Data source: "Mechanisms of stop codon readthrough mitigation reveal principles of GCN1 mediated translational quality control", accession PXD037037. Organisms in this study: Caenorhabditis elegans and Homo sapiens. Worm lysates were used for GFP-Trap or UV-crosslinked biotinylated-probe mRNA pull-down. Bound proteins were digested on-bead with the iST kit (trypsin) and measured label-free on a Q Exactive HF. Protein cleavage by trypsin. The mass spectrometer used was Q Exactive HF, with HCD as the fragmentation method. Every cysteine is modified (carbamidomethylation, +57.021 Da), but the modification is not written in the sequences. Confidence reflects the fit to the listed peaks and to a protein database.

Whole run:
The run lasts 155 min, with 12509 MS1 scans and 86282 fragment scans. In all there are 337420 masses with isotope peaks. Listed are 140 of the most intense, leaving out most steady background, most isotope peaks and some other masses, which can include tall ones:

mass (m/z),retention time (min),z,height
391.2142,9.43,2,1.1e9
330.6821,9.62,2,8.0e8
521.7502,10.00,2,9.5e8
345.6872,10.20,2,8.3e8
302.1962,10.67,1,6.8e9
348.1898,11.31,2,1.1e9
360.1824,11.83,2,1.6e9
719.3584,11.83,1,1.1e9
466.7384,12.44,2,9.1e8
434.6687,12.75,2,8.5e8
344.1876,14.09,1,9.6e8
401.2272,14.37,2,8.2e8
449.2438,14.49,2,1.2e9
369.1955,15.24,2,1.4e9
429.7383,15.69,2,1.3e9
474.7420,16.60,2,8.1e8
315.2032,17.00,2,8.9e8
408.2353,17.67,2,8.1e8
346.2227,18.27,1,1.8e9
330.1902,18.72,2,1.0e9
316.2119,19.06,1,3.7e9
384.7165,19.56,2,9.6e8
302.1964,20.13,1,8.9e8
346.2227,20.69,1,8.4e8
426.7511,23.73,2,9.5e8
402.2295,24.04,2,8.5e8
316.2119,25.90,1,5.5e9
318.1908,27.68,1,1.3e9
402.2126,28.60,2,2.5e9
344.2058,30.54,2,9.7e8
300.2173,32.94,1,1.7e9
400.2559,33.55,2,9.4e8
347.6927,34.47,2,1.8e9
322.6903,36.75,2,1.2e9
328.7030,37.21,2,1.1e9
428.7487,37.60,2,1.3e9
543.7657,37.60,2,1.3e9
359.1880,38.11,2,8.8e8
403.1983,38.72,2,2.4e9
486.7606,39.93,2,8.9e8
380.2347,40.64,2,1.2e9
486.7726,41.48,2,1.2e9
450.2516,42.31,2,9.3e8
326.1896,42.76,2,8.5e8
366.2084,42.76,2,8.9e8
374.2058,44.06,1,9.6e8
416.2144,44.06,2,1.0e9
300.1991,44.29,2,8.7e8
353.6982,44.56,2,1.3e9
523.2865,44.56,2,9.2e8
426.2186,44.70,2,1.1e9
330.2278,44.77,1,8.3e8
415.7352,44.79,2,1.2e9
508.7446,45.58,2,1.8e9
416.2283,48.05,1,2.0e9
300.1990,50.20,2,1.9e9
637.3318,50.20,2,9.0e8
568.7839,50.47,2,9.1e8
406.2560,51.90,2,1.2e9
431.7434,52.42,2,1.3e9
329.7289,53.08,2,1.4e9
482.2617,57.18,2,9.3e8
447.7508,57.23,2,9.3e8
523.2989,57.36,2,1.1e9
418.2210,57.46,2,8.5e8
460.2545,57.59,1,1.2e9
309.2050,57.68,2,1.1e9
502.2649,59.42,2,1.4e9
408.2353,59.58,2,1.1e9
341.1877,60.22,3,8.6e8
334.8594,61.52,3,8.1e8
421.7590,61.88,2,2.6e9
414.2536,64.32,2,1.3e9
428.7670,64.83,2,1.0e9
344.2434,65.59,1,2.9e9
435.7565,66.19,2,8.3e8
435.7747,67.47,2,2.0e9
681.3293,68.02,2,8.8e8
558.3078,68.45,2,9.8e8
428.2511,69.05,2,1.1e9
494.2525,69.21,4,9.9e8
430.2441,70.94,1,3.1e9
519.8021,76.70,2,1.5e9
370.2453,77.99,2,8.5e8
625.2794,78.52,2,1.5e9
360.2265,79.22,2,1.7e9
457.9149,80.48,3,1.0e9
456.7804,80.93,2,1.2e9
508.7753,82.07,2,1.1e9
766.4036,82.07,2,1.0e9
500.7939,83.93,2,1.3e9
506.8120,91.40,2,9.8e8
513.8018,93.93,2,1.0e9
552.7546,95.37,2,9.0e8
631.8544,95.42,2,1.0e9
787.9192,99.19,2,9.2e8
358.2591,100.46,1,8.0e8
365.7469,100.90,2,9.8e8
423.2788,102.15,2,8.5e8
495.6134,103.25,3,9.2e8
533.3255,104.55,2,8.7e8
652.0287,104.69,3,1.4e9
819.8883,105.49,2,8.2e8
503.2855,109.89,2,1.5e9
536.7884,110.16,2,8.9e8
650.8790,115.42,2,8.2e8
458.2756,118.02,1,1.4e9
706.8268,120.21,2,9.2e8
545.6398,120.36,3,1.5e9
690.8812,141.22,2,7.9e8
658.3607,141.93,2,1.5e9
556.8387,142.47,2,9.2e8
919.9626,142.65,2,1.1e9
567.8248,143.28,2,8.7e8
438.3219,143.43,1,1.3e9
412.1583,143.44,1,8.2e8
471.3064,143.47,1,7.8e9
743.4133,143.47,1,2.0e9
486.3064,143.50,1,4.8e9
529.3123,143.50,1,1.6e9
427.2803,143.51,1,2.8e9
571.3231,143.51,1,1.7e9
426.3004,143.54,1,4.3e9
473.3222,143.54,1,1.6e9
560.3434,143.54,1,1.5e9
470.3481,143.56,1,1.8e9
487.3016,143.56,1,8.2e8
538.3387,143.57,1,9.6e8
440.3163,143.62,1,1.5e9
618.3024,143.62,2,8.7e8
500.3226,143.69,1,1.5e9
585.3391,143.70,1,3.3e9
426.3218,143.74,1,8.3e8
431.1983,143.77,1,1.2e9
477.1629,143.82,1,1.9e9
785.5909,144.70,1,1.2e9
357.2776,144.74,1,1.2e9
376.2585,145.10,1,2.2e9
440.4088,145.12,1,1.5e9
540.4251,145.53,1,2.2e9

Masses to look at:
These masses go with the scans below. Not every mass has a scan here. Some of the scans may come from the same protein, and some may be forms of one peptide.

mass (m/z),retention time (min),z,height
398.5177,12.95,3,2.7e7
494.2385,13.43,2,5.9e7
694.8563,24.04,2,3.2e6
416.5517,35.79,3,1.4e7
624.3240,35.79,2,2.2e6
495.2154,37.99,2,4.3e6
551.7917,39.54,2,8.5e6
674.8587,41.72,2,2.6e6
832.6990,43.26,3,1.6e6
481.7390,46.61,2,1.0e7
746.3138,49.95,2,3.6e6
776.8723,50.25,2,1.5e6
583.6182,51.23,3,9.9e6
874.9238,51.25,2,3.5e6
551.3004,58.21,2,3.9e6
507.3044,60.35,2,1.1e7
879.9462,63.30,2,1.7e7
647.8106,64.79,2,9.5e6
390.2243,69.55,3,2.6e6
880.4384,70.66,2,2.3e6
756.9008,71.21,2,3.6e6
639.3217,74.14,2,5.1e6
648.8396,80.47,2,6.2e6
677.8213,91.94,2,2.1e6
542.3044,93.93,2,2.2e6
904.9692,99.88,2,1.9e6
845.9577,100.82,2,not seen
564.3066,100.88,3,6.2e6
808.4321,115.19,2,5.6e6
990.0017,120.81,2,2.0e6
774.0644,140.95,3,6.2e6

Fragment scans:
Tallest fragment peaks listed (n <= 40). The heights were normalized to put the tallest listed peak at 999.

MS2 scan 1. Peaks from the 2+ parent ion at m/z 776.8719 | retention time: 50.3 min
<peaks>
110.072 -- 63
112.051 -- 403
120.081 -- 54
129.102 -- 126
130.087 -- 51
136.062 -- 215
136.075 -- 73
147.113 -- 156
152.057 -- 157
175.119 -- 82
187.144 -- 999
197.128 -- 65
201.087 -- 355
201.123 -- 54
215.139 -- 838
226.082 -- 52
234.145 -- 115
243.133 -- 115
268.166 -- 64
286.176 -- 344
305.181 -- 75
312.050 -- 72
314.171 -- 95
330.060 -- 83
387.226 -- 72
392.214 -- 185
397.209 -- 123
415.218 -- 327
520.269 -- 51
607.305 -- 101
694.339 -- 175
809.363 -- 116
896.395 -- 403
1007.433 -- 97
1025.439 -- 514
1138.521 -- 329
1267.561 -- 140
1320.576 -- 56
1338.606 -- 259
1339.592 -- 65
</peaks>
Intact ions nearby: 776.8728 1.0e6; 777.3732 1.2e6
Hits:
1) TLAEIESDSSQSASK (confidence 99%)
What each peak is:
- y(1)-H2O, 129.10
- y(1)-NH3, 130.09
- y(1), 147.11
- a(2), 187.14
- b(2)-H2O, 197.13
- int(AE), 201.09
- b(2), 215.14
- y(2), 234.15
- int(EI), 243.13
- b(3)-H2O, 268.17
- b(3), 286.18
- y(3), 305.18
- int(LAE), 314.17
- a(4), 387.23
- y(4), 392.21
- b(4)-H2O, 397.21
- b(4), 415.22
- y(5), 520.27
- y(6), 607.31
- y(7), 694.34
- y(8), 809.36
- y(9), 896.40
- y(10)-H2O, 1007.43
- y(10), 1025.44
- y(11), 1138.52
- y(12), 1267.56
- y(13), 1338.61

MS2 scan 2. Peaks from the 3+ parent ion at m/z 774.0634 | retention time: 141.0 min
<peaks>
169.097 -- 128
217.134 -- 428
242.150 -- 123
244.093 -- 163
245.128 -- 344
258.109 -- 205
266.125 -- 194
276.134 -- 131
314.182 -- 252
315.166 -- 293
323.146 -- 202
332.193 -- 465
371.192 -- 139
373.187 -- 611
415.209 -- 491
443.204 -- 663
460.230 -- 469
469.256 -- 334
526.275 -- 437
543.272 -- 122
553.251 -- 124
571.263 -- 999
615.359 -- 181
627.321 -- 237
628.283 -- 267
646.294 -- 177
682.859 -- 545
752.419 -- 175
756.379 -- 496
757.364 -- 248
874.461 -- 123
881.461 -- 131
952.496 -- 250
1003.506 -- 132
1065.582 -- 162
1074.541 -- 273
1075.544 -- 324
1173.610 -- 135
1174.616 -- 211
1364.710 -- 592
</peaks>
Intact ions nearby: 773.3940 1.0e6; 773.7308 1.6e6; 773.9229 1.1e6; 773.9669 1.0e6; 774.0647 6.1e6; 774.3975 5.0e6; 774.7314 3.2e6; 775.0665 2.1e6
Hits:
1) ATQDALQEVPAMLAEHGLQAAR (confidence 90%)
What each peak is:
- y(6), 615.36
- y(13) 2+, 682.86
- y(7), 752.42
- y(8), 881.46
- y(9), 952.50
- y(10), 1065.58
- y(20) 2+, 1074.54
- y(13), 1364.71

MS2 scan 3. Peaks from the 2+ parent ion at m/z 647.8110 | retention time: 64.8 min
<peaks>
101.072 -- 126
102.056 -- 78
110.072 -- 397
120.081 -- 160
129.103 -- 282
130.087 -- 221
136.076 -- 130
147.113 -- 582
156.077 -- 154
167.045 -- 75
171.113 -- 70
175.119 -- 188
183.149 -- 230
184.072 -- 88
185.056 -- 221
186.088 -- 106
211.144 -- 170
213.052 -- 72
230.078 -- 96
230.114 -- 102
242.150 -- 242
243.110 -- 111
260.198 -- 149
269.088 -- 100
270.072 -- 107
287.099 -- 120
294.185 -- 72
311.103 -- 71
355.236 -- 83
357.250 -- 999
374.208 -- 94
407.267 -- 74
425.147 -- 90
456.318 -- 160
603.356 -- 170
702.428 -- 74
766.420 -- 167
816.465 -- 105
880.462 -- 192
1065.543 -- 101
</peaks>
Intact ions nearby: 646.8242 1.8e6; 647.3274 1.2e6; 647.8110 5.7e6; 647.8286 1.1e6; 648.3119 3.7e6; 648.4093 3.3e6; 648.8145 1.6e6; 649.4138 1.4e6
Hits:
1) NN[Deamidated]GQNYM[Oxidation]VPIK (confidence 80%)
2) N[Deamidated]NGQNYM[Oxidation]VPIK (confidence 20%)
Localization is not certain.
What each peak is, taking the likeliest candidate:
- Imm-Q, 101.07
- y(1)-H2O, 129.10
- y(1)-NH3, 130.09
- Imm-Y, 136.08
- y(1), 147.11
- int(PI-CO), 183.15
- int(GQ), 186.09
- int(PI), 211.14
- b(2)-NH3, 213.05
- b(2), 230.08
- int(QN), 243.11
- y(2), 260.20
- b(3)-H2O, 269.09
- b(3)-NH3, 270.07
- b(3), 287.10
- y(3), 357.25
- int(NYM[Oxidation]), 425.15
- y(4), 456.32
- y(5), 603.36
- y(6), 766.42
- y(7)-CH4SO, 816.47
- y(7), 880.46
- y(9), 1065.54

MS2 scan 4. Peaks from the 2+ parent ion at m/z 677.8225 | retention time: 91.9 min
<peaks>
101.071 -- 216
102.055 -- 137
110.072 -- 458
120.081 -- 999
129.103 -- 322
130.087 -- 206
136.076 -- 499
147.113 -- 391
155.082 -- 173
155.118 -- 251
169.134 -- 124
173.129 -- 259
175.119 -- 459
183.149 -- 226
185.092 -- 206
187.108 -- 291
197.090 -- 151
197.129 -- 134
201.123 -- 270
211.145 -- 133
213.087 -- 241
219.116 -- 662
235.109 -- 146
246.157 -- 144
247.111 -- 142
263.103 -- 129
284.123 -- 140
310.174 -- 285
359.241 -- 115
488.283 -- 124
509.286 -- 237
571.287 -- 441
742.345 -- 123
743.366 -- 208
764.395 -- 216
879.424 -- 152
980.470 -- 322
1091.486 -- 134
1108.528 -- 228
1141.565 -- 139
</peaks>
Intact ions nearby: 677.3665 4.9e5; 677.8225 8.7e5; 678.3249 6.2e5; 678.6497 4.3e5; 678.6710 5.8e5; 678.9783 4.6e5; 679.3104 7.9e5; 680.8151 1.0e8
Hits:
1) M[Oxidation]VQTDFEEALR (confidence 99%)
What each peak is:
- Imm-Q, 101.07
- Imm-E, 102.06
- Imm-F, 120.08
- y(1), 175.12
- a(2), 219.12
- b(2), 247.11
- y(3), 359.24
- y(4), 488.28
- y(6), 764.40
- y(7), 879.42
- y(8), 980.47
- y(9), 1108.53

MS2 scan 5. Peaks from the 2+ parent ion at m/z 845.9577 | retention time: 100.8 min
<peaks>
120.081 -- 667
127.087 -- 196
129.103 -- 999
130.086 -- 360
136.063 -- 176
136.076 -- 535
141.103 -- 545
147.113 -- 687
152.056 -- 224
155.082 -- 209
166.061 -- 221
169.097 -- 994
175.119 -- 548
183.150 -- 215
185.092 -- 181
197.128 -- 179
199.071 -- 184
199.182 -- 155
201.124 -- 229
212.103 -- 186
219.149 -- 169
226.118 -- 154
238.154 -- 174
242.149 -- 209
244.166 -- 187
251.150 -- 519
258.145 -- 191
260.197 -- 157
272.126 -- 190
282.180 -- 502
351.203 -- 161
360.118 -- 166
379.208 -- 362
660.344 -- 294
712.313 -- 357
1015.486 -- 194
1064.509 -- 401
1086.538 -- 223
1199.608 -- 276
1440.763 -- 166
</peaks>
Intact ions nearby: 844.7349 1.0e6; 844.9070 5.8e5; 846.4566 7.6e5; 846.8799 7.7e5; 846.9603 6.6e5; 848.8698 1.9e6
Hits:
1) IHQILANWPTENVR (confidence 90%)
What each peak is:
- y(1), 175.12
- b(2), 251.15
- b(3), 379.21
- y(8), 1015.49
- y(9), 1086.54
- y(10), 1199.61
- y(12), 1440.76

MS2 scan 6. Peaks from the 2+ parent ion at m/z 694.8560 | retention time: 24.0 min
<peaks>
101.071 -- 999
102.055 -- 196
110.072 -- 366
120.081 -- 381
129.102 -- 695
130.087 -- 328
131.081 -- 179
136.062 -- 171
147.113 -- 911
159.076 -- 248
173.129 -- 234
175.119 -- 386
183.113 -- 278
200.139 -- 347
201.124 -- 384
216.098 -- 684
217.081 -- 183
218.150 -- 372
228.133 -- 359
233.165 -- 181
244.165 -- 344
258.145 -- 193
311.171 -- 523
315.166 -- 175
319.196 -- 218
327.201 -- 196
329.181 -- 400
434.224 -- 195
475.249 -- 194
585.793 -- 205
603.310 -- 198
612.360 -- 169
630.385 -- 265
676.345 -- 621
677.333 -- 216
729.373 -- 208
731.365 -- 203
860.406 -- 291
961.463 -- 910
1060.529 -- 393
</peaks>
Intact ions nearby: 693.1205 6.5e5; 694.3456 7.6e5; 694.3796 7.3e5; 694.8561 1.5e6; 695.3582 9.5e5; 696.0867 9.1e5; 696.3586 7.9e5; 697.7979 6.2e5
Hits:
1) ISQVTEQQQEAK (confidence 99%)
What each peak is:
- Imm-Q, 101.07
- Imm-E, 102.06
- y(1)-H2O, 129.10
- y(1)-NH3, 130.09
- y(1), 147.11
- a(2), 173.13
- b(2)-H2O, 183.11
- y(2)-H2O, 200.14
- b(2), 201.12
- int(SQ), 216.10
- y(2), 218.15
- int(QV), 228.13
- b(3)-H2O, 311.17
- int(SQV), 315.17
- b(3), 329.18
- y(4), 475.25
- y(10)-H2O 2+, 585.79
- y(5), 603.31
- y(6), 731.37
- y(7), 860.41
- y(8), 961.46
- y(9), 1060.53

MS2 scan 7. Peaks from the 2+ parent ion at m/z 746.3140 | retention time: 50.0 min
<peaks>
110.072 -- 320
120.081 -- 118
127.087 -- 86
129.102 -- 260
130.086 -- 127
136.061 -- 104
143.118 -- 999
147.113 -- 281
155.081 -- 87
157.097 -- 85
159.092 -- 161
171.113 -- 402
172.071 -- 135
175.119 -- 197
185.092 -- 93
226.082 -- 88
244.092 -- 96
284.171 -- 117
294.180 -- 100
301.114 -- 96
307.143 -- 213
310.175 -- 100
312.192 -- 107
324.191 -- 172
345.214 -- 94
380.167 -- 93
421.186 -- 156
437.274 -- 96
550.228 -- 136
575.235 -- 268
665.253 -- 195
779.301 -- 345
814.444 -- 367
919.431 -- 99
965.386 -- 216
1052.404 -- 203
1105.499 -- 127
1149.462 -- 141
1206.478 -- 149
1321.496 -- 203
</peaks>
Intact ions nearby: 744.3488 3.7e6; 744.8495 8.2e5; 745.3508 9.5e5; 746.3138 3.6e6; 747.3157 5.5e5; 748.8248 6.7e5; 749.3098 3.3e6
Hits:
1) AVDGPSWNDENCK (confidence 99%)
What each peak is:
- int(GP-CO), 127.09
- y(1)-H2O, 129.10
- y(1)-NH3, 130.09
- a(2), 143.12
- y(1), 147.11
- int(GP), 155.08
- int(PS-CO), 157.10
- Imm-W, 159.09
- b(2), 171.11
- int(PS), 185.09
- int(EN-H2O), 226.08
- int(EN), 244.09
- y(2), 307.14
- y(3), 421.19
- y(4), 550.23
- y(9) 2+, 575.24
- y(5), 665.25
- y(6), 779.30
- y(7), 965.39
- y(8), 1052.40
- y(9), 1149.46
- y(10), 1206.48
- y(11), 1321.50

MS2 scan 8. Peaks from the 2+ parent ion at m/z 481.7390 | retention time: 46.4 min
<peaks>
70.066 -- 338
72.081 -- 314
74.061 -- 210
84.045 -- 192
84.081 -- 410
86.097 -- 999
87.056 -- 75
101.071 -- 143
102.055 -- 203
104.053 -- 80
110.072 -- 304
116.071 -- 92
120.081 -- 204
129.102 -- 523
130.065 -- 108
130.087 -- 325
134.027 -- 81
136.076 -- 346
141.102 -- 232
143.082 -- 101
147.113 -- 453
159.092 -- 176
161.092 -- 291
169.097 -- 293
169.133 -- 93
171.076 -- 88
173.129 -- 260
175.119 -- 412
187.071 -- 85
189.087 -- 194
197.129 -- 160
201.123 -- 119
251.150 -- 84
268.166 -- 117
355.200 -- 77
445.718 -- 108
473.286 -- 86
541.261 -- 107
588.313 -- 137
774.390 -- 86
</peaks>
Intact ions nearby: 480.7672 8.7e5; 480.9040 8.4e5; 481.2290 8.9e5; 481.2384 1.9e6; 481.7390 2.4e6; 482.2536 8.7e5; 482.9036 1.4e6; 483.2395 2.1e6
Hits:
1) TSWDVQAR (confidence 80%)
2) none of these (confidence 20%)
What each peak is:
- Imm-V, 72.08
- a(1), 74.06
- Imm-Q-NH3, 84.05
- Imm-Q, 101.07
- Imm-W, 159.09
- a(2), 161.09
- b(2)-H2O, 171.08
- y(1), 175.12
- b(2), 189.09
- y(4), 473.29
- y(5), 588.31
- y(6), 774.39

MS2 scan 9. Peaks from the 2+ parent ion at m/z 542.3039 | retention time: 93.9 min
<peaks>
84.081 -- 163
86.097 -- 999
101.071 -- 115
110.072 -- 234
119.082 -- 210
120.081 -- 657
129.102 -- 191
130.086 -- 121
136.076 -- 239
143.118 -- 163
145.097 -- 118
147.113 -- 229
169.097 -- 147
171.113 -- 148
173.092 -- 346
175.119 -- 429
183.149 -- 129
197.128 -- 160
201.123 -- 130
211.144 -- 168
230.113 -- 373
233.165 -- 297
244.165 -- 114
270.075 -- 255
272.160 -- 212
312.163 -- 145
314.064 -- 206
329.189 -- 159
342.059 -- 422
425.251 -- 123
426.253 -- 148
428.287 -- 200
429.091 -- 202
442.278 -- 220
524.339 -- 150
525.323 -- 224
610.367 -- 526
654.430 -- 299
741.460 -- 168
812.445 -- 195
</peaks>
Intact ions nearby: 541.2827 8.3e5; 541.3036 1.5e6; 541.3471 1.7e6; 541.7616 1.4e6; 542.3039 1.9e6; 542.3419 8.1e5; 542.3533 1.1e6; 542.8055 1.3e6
Hits:
1) TAVAMPALPGR (confidence 99%)
What each peak is:
- Imm-L/I, 86.10
- a(2), 145.10
- b(2), 173.09
- y(1), 175.12
- a(3), 244.17
- b(3), 272.16
- y(3)-NH3, 312.16
- y(3), 329.19
- y(4)-NH3, 425.25
- y(4), 442.28
- y(6), 610.37
- y(8), 812.45

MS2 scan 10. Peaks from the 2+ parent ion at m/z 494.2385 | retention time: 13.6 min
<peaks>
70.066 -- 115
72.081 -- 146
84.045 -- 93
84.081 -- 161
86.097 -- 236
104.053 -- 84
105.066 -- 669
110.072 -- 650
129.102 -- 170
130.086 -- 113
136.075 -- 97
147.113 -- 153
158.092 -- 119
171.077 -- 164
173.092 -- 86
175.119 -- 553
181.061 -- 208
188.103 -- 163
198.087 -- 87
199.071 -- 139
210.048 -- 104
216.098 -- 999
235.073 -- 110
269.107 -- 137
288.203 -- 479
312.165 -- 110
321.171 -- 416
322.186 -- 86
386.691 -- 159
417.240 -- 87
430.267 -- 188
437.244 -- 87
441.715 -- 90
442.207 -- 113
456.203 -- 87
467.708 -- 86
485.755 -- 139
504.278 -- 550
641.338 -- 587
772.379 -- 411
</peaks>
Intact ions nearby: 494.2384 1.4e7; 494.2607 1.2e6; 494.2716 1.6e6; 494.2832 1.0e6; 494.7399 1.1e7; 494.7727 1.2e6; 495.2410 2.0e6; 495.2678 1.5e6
Hits:
1) SQMHSELR (confidence 99%)
What each peak is:
- Imm-E-H2O, 84.05
- Imm-L/I, 86.10
- Imm-M, 104.05
- Imm-H, 110.07
- y(1)-NH3, 158.09
- y(1), 175.12
- a(2), 188.10
- b(2)-H2O, 198.09
- b(2)-NH3, 199.07
- b(2), 216.10
- int(MH), 269.11
- y(2), 288.20
- y(5)-H2O 2+, 312.17
- y(5) 2+, 321.17
- y(6) 2+, 386.69
- y(7)-H2O 2+, 441.72
- y(7)-NH3 2+, 442.21
- y(4), 504.28
- y(5), 641.34
- y(6), 772.38

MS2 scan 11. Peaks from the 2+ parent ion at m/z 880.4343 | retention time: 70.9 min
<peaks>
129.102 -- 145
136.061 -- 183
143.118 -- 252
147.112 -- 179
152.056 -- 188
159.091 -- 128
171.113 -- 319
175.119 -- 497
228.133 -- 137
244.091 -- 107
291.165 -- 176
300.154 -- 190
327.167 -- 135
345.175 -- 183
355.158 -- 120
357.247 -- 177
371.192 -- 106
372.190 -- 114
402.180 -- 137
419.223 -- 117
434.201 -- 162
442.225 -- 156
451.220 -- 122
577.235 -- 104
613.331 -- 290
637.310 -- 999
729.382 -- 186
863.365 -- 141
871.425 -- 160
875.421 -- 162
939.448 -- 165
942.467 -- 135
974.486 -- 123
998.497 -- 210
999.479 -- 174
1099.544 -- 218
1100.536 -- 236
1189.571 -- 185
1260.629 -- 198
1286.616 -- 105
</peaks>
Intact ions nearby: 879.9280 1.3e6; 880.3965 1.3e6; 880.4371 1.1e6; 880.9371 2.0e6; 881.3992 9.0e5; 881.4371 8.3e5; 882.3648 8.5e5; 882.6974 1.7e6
Hits:
1) QGSVQASQVTAAN[Deamidated]CPLK (confidence 75%)
2) none of these (confidence 25%)
What each peak is:
- y(1)-H2O, 129.10
- y(1), 147.11
- b(4)-NH3, 355.16
- y(3), 357.25
- b(4), 372.19
- prec-H2O 2+, 871.43
- y(8), 875.42
- y(9), 974.49
- y(11), 1189.57
- y(12), 1260.63

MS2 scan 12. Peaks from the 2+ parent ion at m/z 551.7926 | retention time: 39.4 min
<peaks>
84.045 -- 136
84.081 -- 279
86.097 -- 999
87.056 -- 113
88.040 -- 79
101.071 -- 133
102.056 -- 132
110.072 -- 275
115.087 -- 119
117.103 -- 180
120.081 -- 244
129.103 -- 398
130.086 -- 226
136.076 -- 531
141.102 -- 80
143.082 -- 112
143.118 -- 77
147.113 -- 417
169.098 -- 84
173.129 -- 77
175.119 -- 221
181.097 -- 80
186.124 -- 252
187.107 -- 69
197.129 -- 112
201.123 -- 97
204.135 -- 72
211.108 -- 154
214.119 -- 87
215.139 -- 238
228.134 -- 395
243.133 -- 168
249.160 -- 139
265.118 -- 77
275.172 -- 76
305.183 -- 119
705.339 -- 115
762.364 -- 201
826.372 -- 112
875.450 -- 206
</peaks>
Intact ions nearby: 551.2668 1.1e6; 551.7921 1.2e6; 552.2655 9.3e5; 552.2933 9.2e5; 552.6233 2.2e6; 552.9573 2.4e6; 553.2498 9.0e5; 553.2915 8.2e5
Hits:
1) VQLGPSTDGTK (confidence 99%)
What each peak is:
- Imm-Q-NH3, 84.05
- Imm-K-NH3, 84.08
- Imm-L/I, 86.10
- Imm-D, 88.04
- Imm-Q, 101.07
- y(1)-H2O, 129.10
- y(1)-NH3, 130.09
- y(1), 147.11
- b(2)-NH3, 211.11
- b(2), 228.13
- y(3), 305.18
- y(7), 705.34
- y(8), 762.36
- y(9), 875.45

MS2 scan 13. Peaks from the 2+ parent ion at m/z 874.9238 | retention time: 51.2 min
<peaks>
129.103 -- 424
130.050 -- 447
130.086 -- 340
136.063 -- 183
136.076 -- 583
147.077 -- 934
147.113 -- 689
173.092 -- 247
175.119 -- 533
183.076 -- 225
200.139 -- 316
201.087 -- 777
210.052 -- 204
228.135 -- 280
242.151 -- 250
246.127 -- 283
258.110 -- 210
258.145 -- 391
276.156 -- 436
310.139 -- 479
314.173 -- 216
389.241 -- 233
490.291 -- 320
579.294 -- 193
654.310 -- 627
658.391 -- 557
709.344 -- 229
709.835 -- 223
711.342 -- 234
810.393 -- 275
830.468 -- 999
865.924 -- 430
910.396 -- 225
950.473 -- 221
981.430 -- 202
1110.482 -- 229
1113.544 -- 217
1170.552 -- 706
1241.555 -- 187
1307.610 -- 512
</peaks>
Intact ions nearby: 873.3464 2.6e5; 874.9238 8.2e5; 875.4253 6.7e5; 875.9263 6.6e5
Hits:
1) EAIQHGYTETETLEK (confidence 99%)
What each peak is:
- y(1)-H2O, 129.10
- y(1)-NH3, 130.09
- Imm-Y, 136.08
- y(1), 147.11
- a(2), 173.09
- b(2)-H2O, 183.08
- b(2), 201.09
- int(IQ), 242.15
- y(2)-H2O, 258.15
- y(2), 276.16
- b(3), 314.17
- y(3), 389.24
- y(4), 490.29
- b(5), 579.29
- y(11) 2+, 654.31
- y(12)-H2O 2+, 709.34
- y(12)-NH3 2+, 709.84
- y(14) 2+, 810.39
- prec-H2O 2+, 865.92
- y(8), 950.47
- y(9), 1113.54
- y(10), 1170.55
- b(11)-H2O, 1241.56
- y(11), 1307.61

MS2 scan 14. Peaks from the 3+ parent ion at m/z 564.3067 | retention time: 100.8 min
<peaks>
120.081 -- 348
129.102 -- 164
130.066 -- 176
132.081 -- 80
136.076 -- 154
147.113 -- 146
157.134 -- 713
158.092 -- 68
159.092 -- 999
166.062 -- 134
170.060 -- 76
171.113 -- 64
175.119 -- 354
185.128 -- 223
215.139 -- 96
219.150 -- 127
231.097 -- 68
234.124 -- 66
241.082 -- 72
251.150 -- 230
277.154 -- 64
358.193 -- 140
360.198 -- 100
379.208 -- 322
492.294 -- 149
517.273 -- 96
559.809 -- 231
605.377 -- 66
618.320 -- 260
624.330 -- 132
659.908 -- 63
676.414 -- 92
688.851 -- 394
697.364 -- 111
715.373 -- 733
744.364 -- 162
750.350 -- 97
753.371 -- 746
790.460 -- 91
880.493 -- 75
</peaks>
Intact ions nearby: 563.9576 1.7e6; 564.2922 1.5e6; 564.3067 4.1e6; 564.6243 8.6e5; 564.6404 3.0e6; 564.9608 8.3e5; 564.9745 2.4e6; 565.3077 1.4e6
Same neutral mass as scan 5, in a different charge state and at about the same time. The peaks in common include scan 5's b(2), b(3) and y(1).
Hits:
1) IHQILANWPTENVR (confidence 99%)
What each peak is:
- int(LA-CO), 157.13
- y(1)-NH3, 158.09
- Imm-W, 159.09
- y(1), 175.12
- int(LA), 185.13
- int(TE), 231.10
- b(2), 251.15
- y(6) 2+, 358.19
- b(3), 379.21
- b(4), 492.29
- y(4), 517.27
- b(5), 605.38
- y(5), 618.32
- b(6), 676.41
- y(6)-H2O, 697.36
- y(6), 715.37
- b(7), 790.46

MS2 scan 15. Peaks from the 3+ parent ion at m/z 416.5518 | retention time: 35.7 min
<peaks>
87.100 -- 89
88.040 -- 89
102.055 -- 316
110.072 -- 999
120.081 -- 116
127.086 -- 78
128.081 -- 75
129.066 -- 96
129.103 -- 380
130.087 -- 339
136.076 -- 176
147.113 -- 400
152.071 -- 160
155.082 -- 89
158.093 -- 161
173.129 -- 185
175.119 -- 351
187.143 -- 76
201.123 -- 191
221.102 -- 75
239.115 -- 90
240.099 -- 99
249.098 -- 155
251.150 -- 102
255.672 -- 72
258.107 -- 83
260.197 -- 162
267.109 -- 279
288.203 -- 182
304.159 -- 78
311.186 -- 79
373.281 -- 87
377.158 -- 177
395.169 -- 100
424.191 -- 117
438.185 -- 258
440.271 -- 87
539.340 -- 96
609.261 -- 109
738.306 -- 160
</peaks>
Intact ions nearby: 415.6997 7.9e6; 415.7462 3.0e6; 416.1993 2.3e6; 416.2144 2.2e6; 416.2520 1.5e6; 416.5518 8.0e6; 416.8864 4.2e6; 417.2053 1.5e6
Hits:
1) HEQVDEHLLK (confidence 99%)
What each peak is:
- Imm-D, 88.04
- Imm-E, 102.06
- Imm-H, 110.07
- y(1)-H2O, 129.10
- y(1)-NH3, 130.09
- y(1), 147.11
- y(3) 2+, 187.14
- a(2), 239.12
- int(EQ-H2O), 240.10
- b(2)-H2O, 249.10
- int(HL), 251.15
- y(4) 2+, 255.67
- int(EQ), 258.11
- y(2), 260.20
- b(2), 267.11
- y(5)-H2O 2+, 311.19
- y(3), 373.28
- b(3)-H2O, 377.16
- b(3), 395.17
- b(7) 2+, 438.19
- b(5), 609.26
- b(6), 738.31

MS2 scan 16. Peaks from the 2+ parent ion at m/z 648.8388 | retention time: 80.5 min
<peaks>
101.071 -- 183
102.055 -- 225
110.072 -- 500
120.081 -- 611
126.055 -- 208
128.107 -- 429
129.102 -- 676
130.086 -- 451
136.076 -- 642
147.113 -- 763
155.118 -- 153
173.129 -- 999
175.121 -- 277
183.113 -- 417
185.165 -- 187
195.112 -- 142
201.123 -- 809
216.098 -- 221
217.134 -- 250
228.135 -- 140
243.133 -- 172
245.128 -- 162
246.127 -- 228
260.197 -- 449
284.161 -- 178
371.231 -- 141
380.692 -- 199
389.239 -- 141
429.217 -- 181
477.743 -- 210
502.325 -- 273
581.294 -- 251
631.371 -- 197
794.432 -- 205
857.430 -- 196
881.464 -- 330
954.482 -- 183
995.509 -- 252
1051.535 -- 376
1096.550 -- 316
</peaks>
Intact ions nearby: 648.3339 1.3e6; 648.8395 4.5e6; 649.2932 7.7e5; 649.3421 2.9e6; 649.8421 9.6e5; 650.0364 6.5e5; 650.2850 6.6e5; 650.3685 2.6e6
Hits:
1) VTTNSYELELK (confidence 99%)
What each peak is:
- Imm-E, 102.06
- y(1)-H2O, 129.10
- y(1)-NH3, 130.09
- Imm-Y, 136.08
- y(1), 147.11
- a(2), 173.13
- b(2)-H2O, 183.11
- b(2), 201.12
- int(TN), 216.10
- int(EL), 243.13
- y(2), 260.20
- b(3)-H2O, 284.16
- y(3)-H2O, 371.23
- y(3), 389.24
- y(4), 502.33
- y(5), 631.37
- y(6), 794.43
- y(7), 881.46
- y(8), 995.51
- y(9), 1096.55

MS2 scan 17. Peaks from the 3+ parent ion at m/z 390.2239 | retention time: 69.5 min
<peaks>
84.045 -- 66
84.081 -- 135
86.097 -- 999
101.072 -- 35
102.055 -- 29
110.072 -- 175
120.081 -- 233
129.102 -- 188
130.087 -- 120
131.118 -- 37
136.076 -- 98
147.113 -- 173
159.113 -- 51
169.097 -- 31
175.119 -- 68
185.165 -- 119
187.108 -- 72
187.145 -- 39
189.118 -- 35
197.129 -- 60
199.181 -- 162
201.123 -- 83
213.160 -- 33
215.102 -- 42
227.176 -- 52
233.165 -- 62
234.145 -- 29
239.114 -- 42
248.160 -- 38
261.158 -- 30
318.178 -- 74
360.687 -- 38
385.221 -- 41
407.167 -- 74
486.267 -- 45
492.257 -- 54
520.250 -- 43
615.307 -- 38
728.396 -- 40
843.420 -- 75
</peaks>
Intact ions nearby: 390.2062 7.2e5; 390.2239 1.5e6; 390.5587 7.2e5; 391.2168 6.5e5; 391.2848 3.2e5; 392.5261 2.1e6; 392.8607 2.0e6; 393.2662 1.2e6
Hits:
1) ILVDLETHTK (confidence 99%)
What each peak is:
- Imm-E-H2O, 84.05
- Imm-K-NH3, 84.08
- Imm-L/I, 86.10
- Imm-E, 102.06
- Imm-H, 110.07
- y(1)-H2O, 129.10
- y(1)-NH3, 130.09
- y(1), 147.11
- int(LV-CO), 185.17
- int(VD-CO), 187.11
- a(2), 199.18
- int(LV), 213.16
- int(VD), 215.10
- b(2), 227.18
- int(TH), 239.11
- y(2), 248.16
- y(3), 385.22
- y(4), 486.27
- y(5), 615.31
- y(6), 728.40
- y(7), 843.42

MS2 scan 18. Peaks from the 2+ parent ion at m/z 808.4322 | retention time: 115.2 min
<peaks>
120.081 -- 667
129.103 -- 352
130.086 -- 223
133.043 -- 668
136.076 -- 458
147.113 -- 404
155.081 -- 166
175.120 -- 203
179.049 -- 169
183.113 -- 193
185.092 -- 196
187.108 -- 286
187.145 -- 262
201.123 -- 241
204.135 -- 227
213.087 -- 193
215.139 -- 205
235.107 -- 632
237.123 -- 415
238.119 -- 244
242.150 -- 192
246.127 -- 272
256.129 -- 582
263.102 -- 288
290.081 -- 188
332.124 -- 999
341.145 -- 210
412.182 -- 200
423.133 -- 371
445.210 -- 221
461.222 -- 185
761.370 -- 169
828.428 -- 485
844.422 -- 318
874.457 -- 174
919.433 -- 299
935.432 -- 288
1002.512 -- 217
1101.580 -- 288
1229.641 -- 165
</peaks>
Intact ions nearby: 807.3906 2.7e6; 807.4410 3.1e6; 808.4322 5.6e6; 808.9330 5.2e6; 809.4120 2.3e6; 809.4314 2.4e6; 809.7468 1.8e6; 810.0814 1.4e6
Hits:
1) ATTLQVQLNELEEK (confidence 90%)
What each peak is:
- y(1)-H2O, 129.10
- y(1)-NH3, 130.09
- y(1), 147.11
- b(2)-H2O, 155.08
- b(3)-H2O, 256.13
- y(6), 761.37
- y(7), 874.46
- y(8), 1002.51
- y(9), 1101.58
- y(10), 1229.64

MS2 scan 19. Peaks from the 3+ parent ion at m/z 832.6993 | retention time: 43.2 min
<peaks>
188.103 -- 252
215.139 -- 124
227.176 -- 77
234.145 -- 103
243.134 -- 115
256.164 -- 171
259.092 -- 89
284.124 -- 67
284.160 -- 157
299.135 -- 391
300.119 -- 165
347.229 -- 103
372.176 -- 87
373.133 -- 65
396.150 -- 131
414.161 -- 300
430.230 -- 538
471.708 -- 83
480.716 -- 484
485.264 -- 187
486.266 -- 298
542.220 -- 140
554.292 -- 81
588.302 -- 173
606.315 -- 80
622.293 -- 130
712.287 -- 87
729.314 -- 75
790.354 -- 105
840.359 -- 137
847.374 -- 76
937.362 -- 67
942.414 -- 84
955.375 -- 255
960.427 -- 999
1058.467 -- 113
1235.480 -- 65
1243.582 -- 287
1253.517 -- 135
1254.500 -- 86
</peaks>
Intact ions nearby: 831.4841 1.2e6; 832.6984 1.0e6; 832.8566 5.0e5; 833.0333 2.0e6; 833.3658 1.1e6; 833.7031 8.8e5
Hits:
1) GGP[Oxidation]GEP[Oxidation]GQDGAP[Oxidation]GQP[Oxidation]GLP[Oxidation]GSDGTPGEK (confidence 35%)
2) none of these (confidence 65%)
What each peak is:
- int(PGE), 284.12
- int(P[Oxidation]GL), 284.16
- int(P[Oxidation]GQ), 299.14
- int(P[Oxidation]GE), 300.12
- int(P[Oxidation]GSD), 373.13
- b(5)-H2O, 396.15
- b(5), 414.16
- y(4), 430.23
- y(10)-H2O 2+, 471.71
- y(10) 2+, 480.72
- int(P[Oxidation]GQDGA), 542.22
- y(6), 588.30
- y(13) 2+, 622.29
- b(8), 712.29
- y(8), 790.35
- y(9), 847.37
- b(11)-H2O, 937.36
- y(10)-H2O, 942.41
- b(11), 955.38
- y(10), 960.43
- b(14)-H2O, 1235.48
- y(13), 1243.58
- b(14), 1253.52

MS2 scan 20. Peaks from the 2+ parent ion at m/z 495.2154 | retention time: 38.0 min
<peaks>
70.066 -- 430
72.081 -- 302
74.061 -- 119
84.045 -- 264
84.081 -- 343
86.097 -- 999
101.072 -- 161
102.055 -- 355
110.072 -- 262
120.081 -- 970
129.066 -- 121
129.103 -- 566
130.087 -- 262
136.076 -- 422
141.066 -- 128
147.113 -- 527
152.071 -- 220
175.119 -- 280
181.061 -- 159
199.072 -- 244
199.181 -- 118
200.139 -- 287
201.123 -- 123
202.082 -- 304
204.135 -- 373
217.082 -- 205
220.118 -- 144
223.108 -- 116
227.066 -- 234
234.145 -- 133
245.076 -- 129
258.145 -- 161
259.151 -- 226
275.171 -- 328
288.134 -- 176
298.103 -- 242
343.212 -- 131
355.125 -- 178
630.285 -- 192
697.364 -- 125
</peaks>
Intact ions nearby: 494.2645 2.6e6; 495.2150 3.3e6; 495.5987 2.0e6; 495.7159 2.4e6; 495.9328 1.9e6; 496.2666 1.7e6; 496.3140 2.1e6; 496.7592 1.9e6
Hits: unassigned

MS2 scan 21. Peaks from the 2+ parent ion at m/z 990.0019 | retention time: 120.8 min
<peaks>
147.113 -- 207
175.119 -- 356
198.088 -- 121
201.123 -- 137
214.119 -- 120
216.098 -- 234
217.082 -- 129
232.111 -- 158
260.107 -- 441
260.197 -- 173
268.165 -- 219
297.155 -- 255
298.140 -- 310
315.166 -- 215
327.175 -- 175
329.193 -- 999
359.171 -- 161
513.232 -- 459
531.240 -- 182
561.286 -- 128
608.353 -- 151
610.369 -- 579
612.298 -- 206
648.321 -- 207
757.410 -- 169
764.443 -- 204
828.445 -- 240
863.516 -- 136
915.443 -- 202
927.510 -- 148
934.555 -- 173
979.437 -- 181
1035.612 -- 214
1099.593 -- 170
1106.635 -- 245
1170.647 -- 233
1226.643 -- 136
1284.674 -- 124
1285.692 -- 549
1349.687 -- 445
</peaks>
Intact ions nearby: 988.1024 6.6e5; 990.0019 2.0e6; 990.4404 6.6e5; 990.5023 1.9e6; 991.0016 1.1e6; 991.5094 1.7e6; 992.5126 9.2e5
Hits:
1) DTVNTVYATAVAM[Dioxidation]PALPGR (confidence 35%)
2) none of these (confidence 65%)
What each peak is:
- y(1), 175.12
- b(2), 217.08
- int(LPG), 268.17
- int(TVN-H2O), 297.16
- b(3)-H2O, 298.14
- int(TVN), 315.17
- y(3), 329.19
- b(5)-H2O, 513.23
- b(5), 531.24
- y(6), 610.37
- b(6)-H2O, 612.30
- y(13), 1349.69

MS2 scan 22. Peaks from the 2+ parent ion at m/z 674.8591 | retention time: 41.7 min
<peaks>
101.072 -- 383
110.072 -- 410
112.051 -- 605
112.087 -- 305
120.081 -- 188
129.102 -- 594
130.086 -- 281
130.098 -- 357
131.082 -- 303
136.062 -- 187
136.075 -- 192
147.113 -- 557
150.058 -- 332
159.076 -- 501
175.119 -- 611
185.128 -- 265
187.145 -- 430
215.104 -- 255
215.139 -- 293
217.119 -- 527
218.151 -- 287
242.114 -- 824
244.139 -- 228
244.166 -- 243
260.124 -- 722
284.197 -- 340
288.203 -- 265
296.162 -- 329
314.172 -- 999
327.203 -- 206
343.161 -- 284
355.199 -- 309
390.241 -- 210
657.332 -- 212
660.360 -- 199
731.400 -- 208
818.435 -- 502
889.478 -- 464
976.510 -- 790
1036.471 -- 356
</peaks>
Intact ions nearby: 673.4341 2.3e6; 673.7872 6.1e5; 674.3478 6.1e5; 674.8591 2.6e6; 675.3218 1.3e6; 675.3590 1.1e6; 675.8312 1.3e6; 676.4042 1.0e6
Hits:
1) SATLSASASQQVAK (confidence 99%)
What each peak is:
- Imm-Q, 101.07
- y(1)-H2O, 129.10
- y(1)-NH3, 130.09
- a(2), 131.08
- y(1), 147.11
- b(2), 159.08
- y(2), 218.15
- b(3)-H2O, 242.11
- b(3), 260.12
- b(4)-H2O, 355.20
- y(6), 660.36
- y(7), 731.40
- y(8), 818.44
- y(9), 889.48
- y(10), 976.51

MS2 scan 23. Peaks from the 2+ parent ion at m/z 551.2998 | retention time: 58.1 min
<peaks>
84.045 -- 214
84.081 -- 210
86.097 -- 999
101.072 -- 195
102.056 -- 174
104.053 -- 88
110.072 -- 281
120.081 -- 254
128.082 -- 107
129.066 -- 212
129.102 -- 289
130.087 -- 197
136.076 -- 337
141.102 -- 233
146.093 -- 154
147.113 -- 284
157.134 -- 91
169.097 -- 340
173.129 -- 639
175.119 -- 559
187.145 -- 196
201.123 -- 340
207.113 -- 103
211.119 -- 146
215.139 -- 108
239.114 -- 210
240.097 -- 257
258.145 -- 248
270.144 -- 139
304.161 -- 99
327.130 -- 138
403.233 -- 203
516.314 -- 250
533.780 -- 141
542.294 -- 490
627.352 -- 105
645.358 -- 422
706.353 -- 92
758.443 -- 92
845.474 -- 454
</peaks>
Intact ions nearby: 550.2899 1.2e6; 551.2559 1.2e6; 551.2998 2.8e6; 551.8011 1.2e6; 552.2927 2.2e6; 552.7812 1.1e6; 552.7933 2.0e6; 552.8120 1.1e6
Hits:
1) QQSIEIVER (confidence 99%)
What each peak is:
- Imm-E-H2O, 84.05
- Imm-L/I, 86.10
- a(1), 101.07
- Imm-E, 102.06
- int(SI-CO), 173.13
- y(1), 175.12
- int(SI), 201.12
- b(2)-H2O, 239.11
- b(2)-NH3, 240.10
- y(2), 304.16
- b(3)-NH3, 327.13
- y(3), 403.23
- y(4), 516.31
- prec-H2O 2+, 542.29
- y(5)-H2O, 627.35
- y(5), 645.36
- y(6), 758.44
- y(7), 845.47

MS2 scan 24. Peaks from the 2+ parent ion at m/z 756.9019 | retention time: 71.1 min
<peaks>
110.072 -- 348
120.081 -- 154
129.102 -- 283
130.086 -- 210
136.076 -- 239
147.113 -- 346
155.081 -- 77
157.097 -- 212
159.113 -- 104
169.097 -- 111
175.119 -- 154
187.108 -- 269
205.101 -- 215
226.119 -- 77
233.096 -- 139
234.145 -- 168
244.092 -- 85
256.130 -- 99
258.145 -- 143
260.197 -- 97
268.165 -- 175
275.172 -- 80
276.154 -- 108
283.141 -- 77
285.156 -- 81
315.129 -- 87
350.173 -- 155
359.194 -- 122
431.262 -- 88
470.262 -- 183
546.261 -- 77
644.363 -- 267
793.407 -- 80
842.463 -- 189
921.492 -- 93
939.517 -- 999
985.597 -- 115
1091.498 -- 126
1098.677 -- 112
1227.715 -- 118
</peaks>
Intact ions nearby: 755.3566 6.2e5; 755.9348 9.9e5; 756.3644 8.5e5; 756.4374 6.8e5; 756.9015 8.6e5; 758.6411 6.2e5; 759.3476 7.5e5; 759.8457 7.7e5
Hits:
1) VSVSSNPPTPSAIEK (confidence 90%)
What each peak is:
- y(1)-H2O, 129.10
- y(1)-NH3, 130.09
- y(1), 147.11
- a(2), 159.11
- b(2)-H2O, 169.10
- b(2), 187.11
- int(PSA), 256.13
- y(2)-H2O, 258.15
- b(3)-H2O, 268.17
- y(2), 276.15
- y(9) 2+, 470.26
- y(6), 644.36
- y(8), 842.46
- y(9), 939.52

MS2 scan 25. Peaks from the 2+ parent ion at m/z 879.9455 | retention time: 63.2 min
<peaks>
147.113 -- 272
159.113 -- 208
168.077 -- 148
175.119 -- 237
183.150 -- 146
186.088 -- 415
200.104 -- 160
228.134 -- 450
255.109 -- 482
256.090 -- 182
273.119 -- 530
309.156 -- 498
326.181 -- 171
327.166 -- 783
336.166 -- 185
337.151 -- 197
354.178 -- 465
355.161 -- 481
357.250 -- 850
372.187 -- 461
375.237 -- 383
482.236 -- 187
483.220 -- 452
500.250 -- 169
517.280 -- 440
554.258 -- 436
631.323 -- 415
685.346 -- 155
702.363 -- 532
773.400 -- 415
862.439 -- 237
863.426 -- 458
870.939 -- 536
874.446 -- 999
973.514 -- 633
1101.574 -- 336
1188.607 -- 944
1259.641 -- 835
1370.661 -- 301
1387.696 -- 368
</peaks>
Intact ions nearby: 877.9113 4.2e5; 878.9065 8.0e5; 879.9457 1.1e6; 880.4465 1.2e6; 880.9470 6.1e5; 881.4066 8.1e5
Hits:
1) QGSVQASQVTAANCPLK (confidence 99%)
What each peak is:
- y(1), 147.11
- b(2)-H2O, 168.08
- b(2), 186.09
- int(QA), 200.10
- int(VQ), 228.13
- b(3)-H2O, 255.11
- b(3)-NH3, 256.09
- b(3), 273.12
- b(4)-H2O, 354.18
- b(4)-NH3, 355.16
- y(3), 357.25
- b(4), 372.19
- b(5)-H2O, 482.24
- b(5)-NH3, 483.22
- b(5), 500.25
- y(4), 517.28
- b(6)-NH3, 554.26
- y(5), 631.32
- y(6), 702.36
- y(7), 773.40
- prec-H2O 2+, 870.94
- y(8), 874.45
- y(9), 973.51
- y(10), 1101.57
- y(11), 1188.61
- y(12), 1259.64
- y(13), 1387.70

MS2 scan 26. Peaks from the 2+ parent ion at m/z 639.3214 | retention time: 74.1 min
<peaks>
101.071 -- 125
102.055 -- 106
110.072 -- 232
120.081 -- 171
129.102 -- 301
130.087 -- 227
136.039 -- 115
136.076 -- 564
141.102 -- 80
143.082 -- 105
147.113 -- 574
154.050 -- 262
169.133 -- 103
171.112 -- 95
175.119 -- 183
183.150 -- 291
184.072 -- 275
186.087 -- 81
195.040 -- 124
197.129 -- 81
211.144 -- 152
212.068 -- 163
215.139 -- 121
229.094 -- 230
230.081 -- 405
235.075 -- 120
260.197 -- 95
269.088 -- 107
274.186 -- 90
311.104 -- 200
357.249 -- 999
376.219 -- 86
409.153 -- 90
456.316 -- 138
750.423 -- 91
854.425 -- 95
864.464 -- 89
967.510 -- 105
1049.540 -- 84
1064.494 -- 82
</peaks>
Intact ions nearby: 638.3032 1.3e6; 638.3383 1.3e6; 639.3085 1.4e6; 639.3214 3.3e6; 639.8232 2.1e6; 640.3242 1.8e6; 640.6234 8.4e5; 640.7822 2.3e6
Hits:
1) NNGQNYMVPIK (confidence 99%)
What each peak is:
- Imm-Q, 101.07
- y(1)-H2O, 129.10
- y(1)-NH3, 130.09
- Imm-Y, 136.08
- y(1), 147.11
- int(VP-CO), 169.13
- int(PI-CO), 183.15
- int(GQ), 186.09
- int(VP), 197.13
- int(PI), 211.14
- b(2)-NH3, 212.07
- b(2), 229.09
- y(2), 260.20
- b(3)-NH3, 269.09
- y(3), 357.25
- int(NYM), 409.15
- y(4), 456.32
- y(6), 750.42
- y(7), 864.46
- y(9), 1049.54

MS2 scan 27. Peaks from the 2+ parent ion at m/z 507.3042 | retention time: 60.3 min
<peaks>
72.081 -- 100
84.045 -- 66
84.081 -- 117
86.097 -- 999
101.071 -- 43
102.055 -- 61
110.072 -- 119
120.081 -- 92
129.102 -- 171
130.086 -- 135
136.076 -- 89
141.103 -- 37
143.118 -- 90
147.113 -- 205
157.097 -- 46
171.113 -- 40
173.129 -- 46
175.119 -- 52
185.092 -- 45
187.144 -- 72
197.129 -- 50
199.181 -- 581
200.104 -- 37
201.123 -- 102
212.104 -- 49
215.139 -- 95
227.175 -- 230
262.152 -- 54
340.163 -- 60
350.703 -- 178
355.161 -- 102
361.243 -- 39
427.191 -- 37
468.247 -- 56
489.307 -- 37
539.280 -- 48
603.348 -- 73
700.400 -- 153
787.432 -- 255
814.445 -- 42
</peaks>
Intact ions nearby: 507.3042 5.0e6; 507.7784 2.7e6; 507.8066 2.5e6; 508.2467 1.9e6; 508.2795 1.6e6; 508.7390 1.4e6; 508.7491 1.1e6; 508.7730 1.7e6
Hits:
1) LLSPNQTLK (confidence 99%)
What each peak is:
- Imm-Q-NH3, 84.05
- Imm-K-NH3, 84.08
- Imm-L/I, 86.10
- Imm-Q, 101.07
- y(1)-H2O, 129.10
- y(1)-NH3, 130.09
- y(1), 147.11
- int(SP-CO), 157.10
- int(LS-CO), 173.13
- int(SP), 185.09
- int(TL-CO), 187.14
- int(TL-H2O), 197.13
- a(2), 199.18
- int(LS), 201.12
- int(PN), 212.10
- int(TL), 215.14
- b(2), 227.18
- int(PNQ), 340.16
- y(6) 2+, 350.70
- y(3), 361.24
- int(SPNQ), 427.19
- y(4), 489.31
- y(5), 603.35
- y(6), 700.40
- y(7), 787.43

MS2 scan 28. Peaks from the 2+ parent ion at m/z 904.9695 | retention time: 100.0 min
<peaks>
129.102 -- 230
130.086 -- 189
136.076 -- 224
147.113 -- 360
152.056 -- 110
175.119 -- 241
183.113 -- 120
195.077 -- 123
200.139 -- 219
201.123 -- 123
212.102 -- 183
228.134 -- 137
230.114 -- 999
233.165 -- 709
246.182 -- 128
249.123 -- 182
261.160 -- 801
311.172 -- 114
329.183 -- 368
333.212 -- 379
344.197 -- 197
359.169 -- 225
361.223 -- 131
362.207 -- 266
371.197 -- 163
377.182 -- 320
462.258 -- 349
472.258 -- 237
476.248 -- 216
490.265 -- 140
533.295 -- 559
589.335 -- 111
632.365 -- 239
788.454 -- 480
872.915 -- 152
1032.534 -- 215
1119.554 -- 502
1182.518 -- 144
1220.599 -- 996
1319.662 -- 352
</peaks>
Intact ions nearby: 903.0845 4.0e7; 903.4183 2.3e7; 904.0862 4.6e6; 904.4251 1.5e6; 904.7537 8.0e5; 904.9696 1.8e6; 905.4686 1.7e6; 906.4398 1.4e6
Hits:
1) IFTQVTSEN[Deamidated]GVVAESVK (confidence 98%)
What each peak is:
- y(1)-H2O, 129.10
- y(1)-NH3, 130.09
- y(1), 147.11
- int(VT-H2O), 183.11
- int(QV-CO), 200.14
- int(VT), 201.12
- int(TQ-H2O), 212.10
- int(QV), 228.13
- int(TQ), 230.11
- a(2), 233.17
- y(2), 246.18
- int(FT), 249.12
- b(2), 261.16
- int(TQV-H2O), 311.17
- int(TQV), 329.18
- y(3), 333.21
- b(3)-H2O, 344.20
- int(FTQ-H2O), 359.17
- b(3), 362.21
- int(FTQ), 377.18
- y(4), 462.26
- b(4)-H2O, 472.26
- int(FTQV), 476.25
- b(4), 490.27
- y(5), 533.30
- b(5), 589.34
- y(6), 632.37
- y(8), 788.45
- y(10), 1032.53
- y(11), 1119.55
- y(12), 1220.60
- y(13), 1319.66

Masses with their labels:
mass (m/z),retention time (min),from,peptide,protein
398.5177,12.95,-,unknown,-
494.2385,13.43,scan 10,SQMHSELR,col-122
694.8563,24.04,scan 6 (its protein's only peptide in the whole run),ISQVTEQQQEAK,PSP proline-rich domain-containing protein (Q9N457) (rests on one peptide)
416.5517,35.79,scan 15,HEQVDEHLLK,vsra-1
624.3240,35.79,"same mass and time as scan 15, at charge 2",HEQVDEHLLK,vsra-1
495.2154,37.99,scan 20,unknown,-
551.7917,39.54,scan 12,VQLGPSTDGTK,cox-18
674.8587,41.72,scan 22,SATLSASASQQVAK,vsra-1
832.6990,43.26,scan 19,GGP[Oxidation]GEP[Oxidation]GQDGAP[Oxidation]GQP[Oxidation]GLP[Oxidation]GSDGTPGEK (only a guess),"col-122, if the peptide is right"
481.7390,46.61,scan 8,TSWDVQAR (uncertain),"vsra-1, if the peptide is right"
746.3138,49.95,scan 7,AVDGPSWNDENCK,pqn-87
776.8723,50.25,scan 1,TLAEIESDSSQSASK,xrn-1
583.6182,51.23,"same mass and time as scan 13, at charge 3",EAIQHGYTETETLEK,pqn-87
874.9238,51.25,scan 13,EAIQHGYTETETLEK,pqn-87
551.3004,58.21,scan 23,QQSIEIVER,pqn-87
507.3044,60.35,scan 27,LLSPNQTLK,vsra-1
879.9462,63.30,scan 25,QGSVQASQVTAANCPLK,cpi-1
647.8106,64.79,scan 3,NN[Deamidated]GQNYM[Oxidation]VPIK (site uncertain),cpi-1
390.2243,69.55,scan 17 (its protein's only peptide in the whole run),ILVDLETHTK,blos-7 (rests on one peptide)
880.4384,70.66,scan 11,QGSVQASQVTAAN[Deamidated]CPLK (uncertain),"cpi-1, if the peptide is right"
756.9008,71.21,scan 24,VSVSSNPPTPSAIEK,vsra-1
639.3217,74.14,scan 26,NNGQNYMVPIK,cpi-1
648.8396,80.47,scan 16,VTTNSYELELK,vsra-1
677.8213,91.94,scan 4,M[Oxidation]VQTDFEEALR,pqn-87
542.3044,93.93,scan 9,TAVAMPALPGR,col-122
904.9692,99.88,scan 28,IFTQVTSEN[Deamidated]GVVAESVK,pqn-87
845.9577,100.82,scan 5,IHQILANWPTENVR,men-1
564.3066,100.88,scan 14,IHQILANWPTENVR,men-1
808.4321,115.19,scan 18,ATTLQVQLNELEEK,pqn-87
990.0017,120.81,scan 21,DTVNTVYATAVAM[Dioxidation]PALPGR (only a guess),"col-122, if the peptide is right"
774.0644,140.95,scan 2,ATQDALQEVPAMLAEHGLQAAR,cox-18

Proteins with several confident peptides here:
- Scans 2 and 12: 2 peptides of Cytochrome OXidase assembly protein (cox-18, Q9N356). These scans cover residues 121-131 and 144-165 of its 317 residues.
- Scans 3, 25 and 26: 2 peptides of Cystatin cpi-1 (cpi-1, G5EDZ9). These scans cover residues 48-58 and 86-102 of its 139 residues. Scan 11 may belong here too.
- Scans 4, 7, 13, 18, 23 and 28: 6 peptides of MATH domain-containing protein (pqn-87, G2HK03). These scans cover residues 165-177, 573-583, 889-905, 985-998, 1033-1041 and 1104-1118 of its 1485 residues.
- Scans 9 and 10: 2 peptides of Nematode cuticle collagen N-terminal domain-containing protein (col-122, Q22183). These scans cover residues 43-50 and 62-72 of its 300 residues. Scans 19 and 21 may belong here too.
- Scans 15, 16, 22, 24 and 27: 5 peptides of Piwi domain-containing protein (vsra-1, A0ACB0XJX6). These scans cover residues 15-28, 44-58, 89-99, 449-457 and 718-727 of its 946 residues. Scan 8 may belong here too.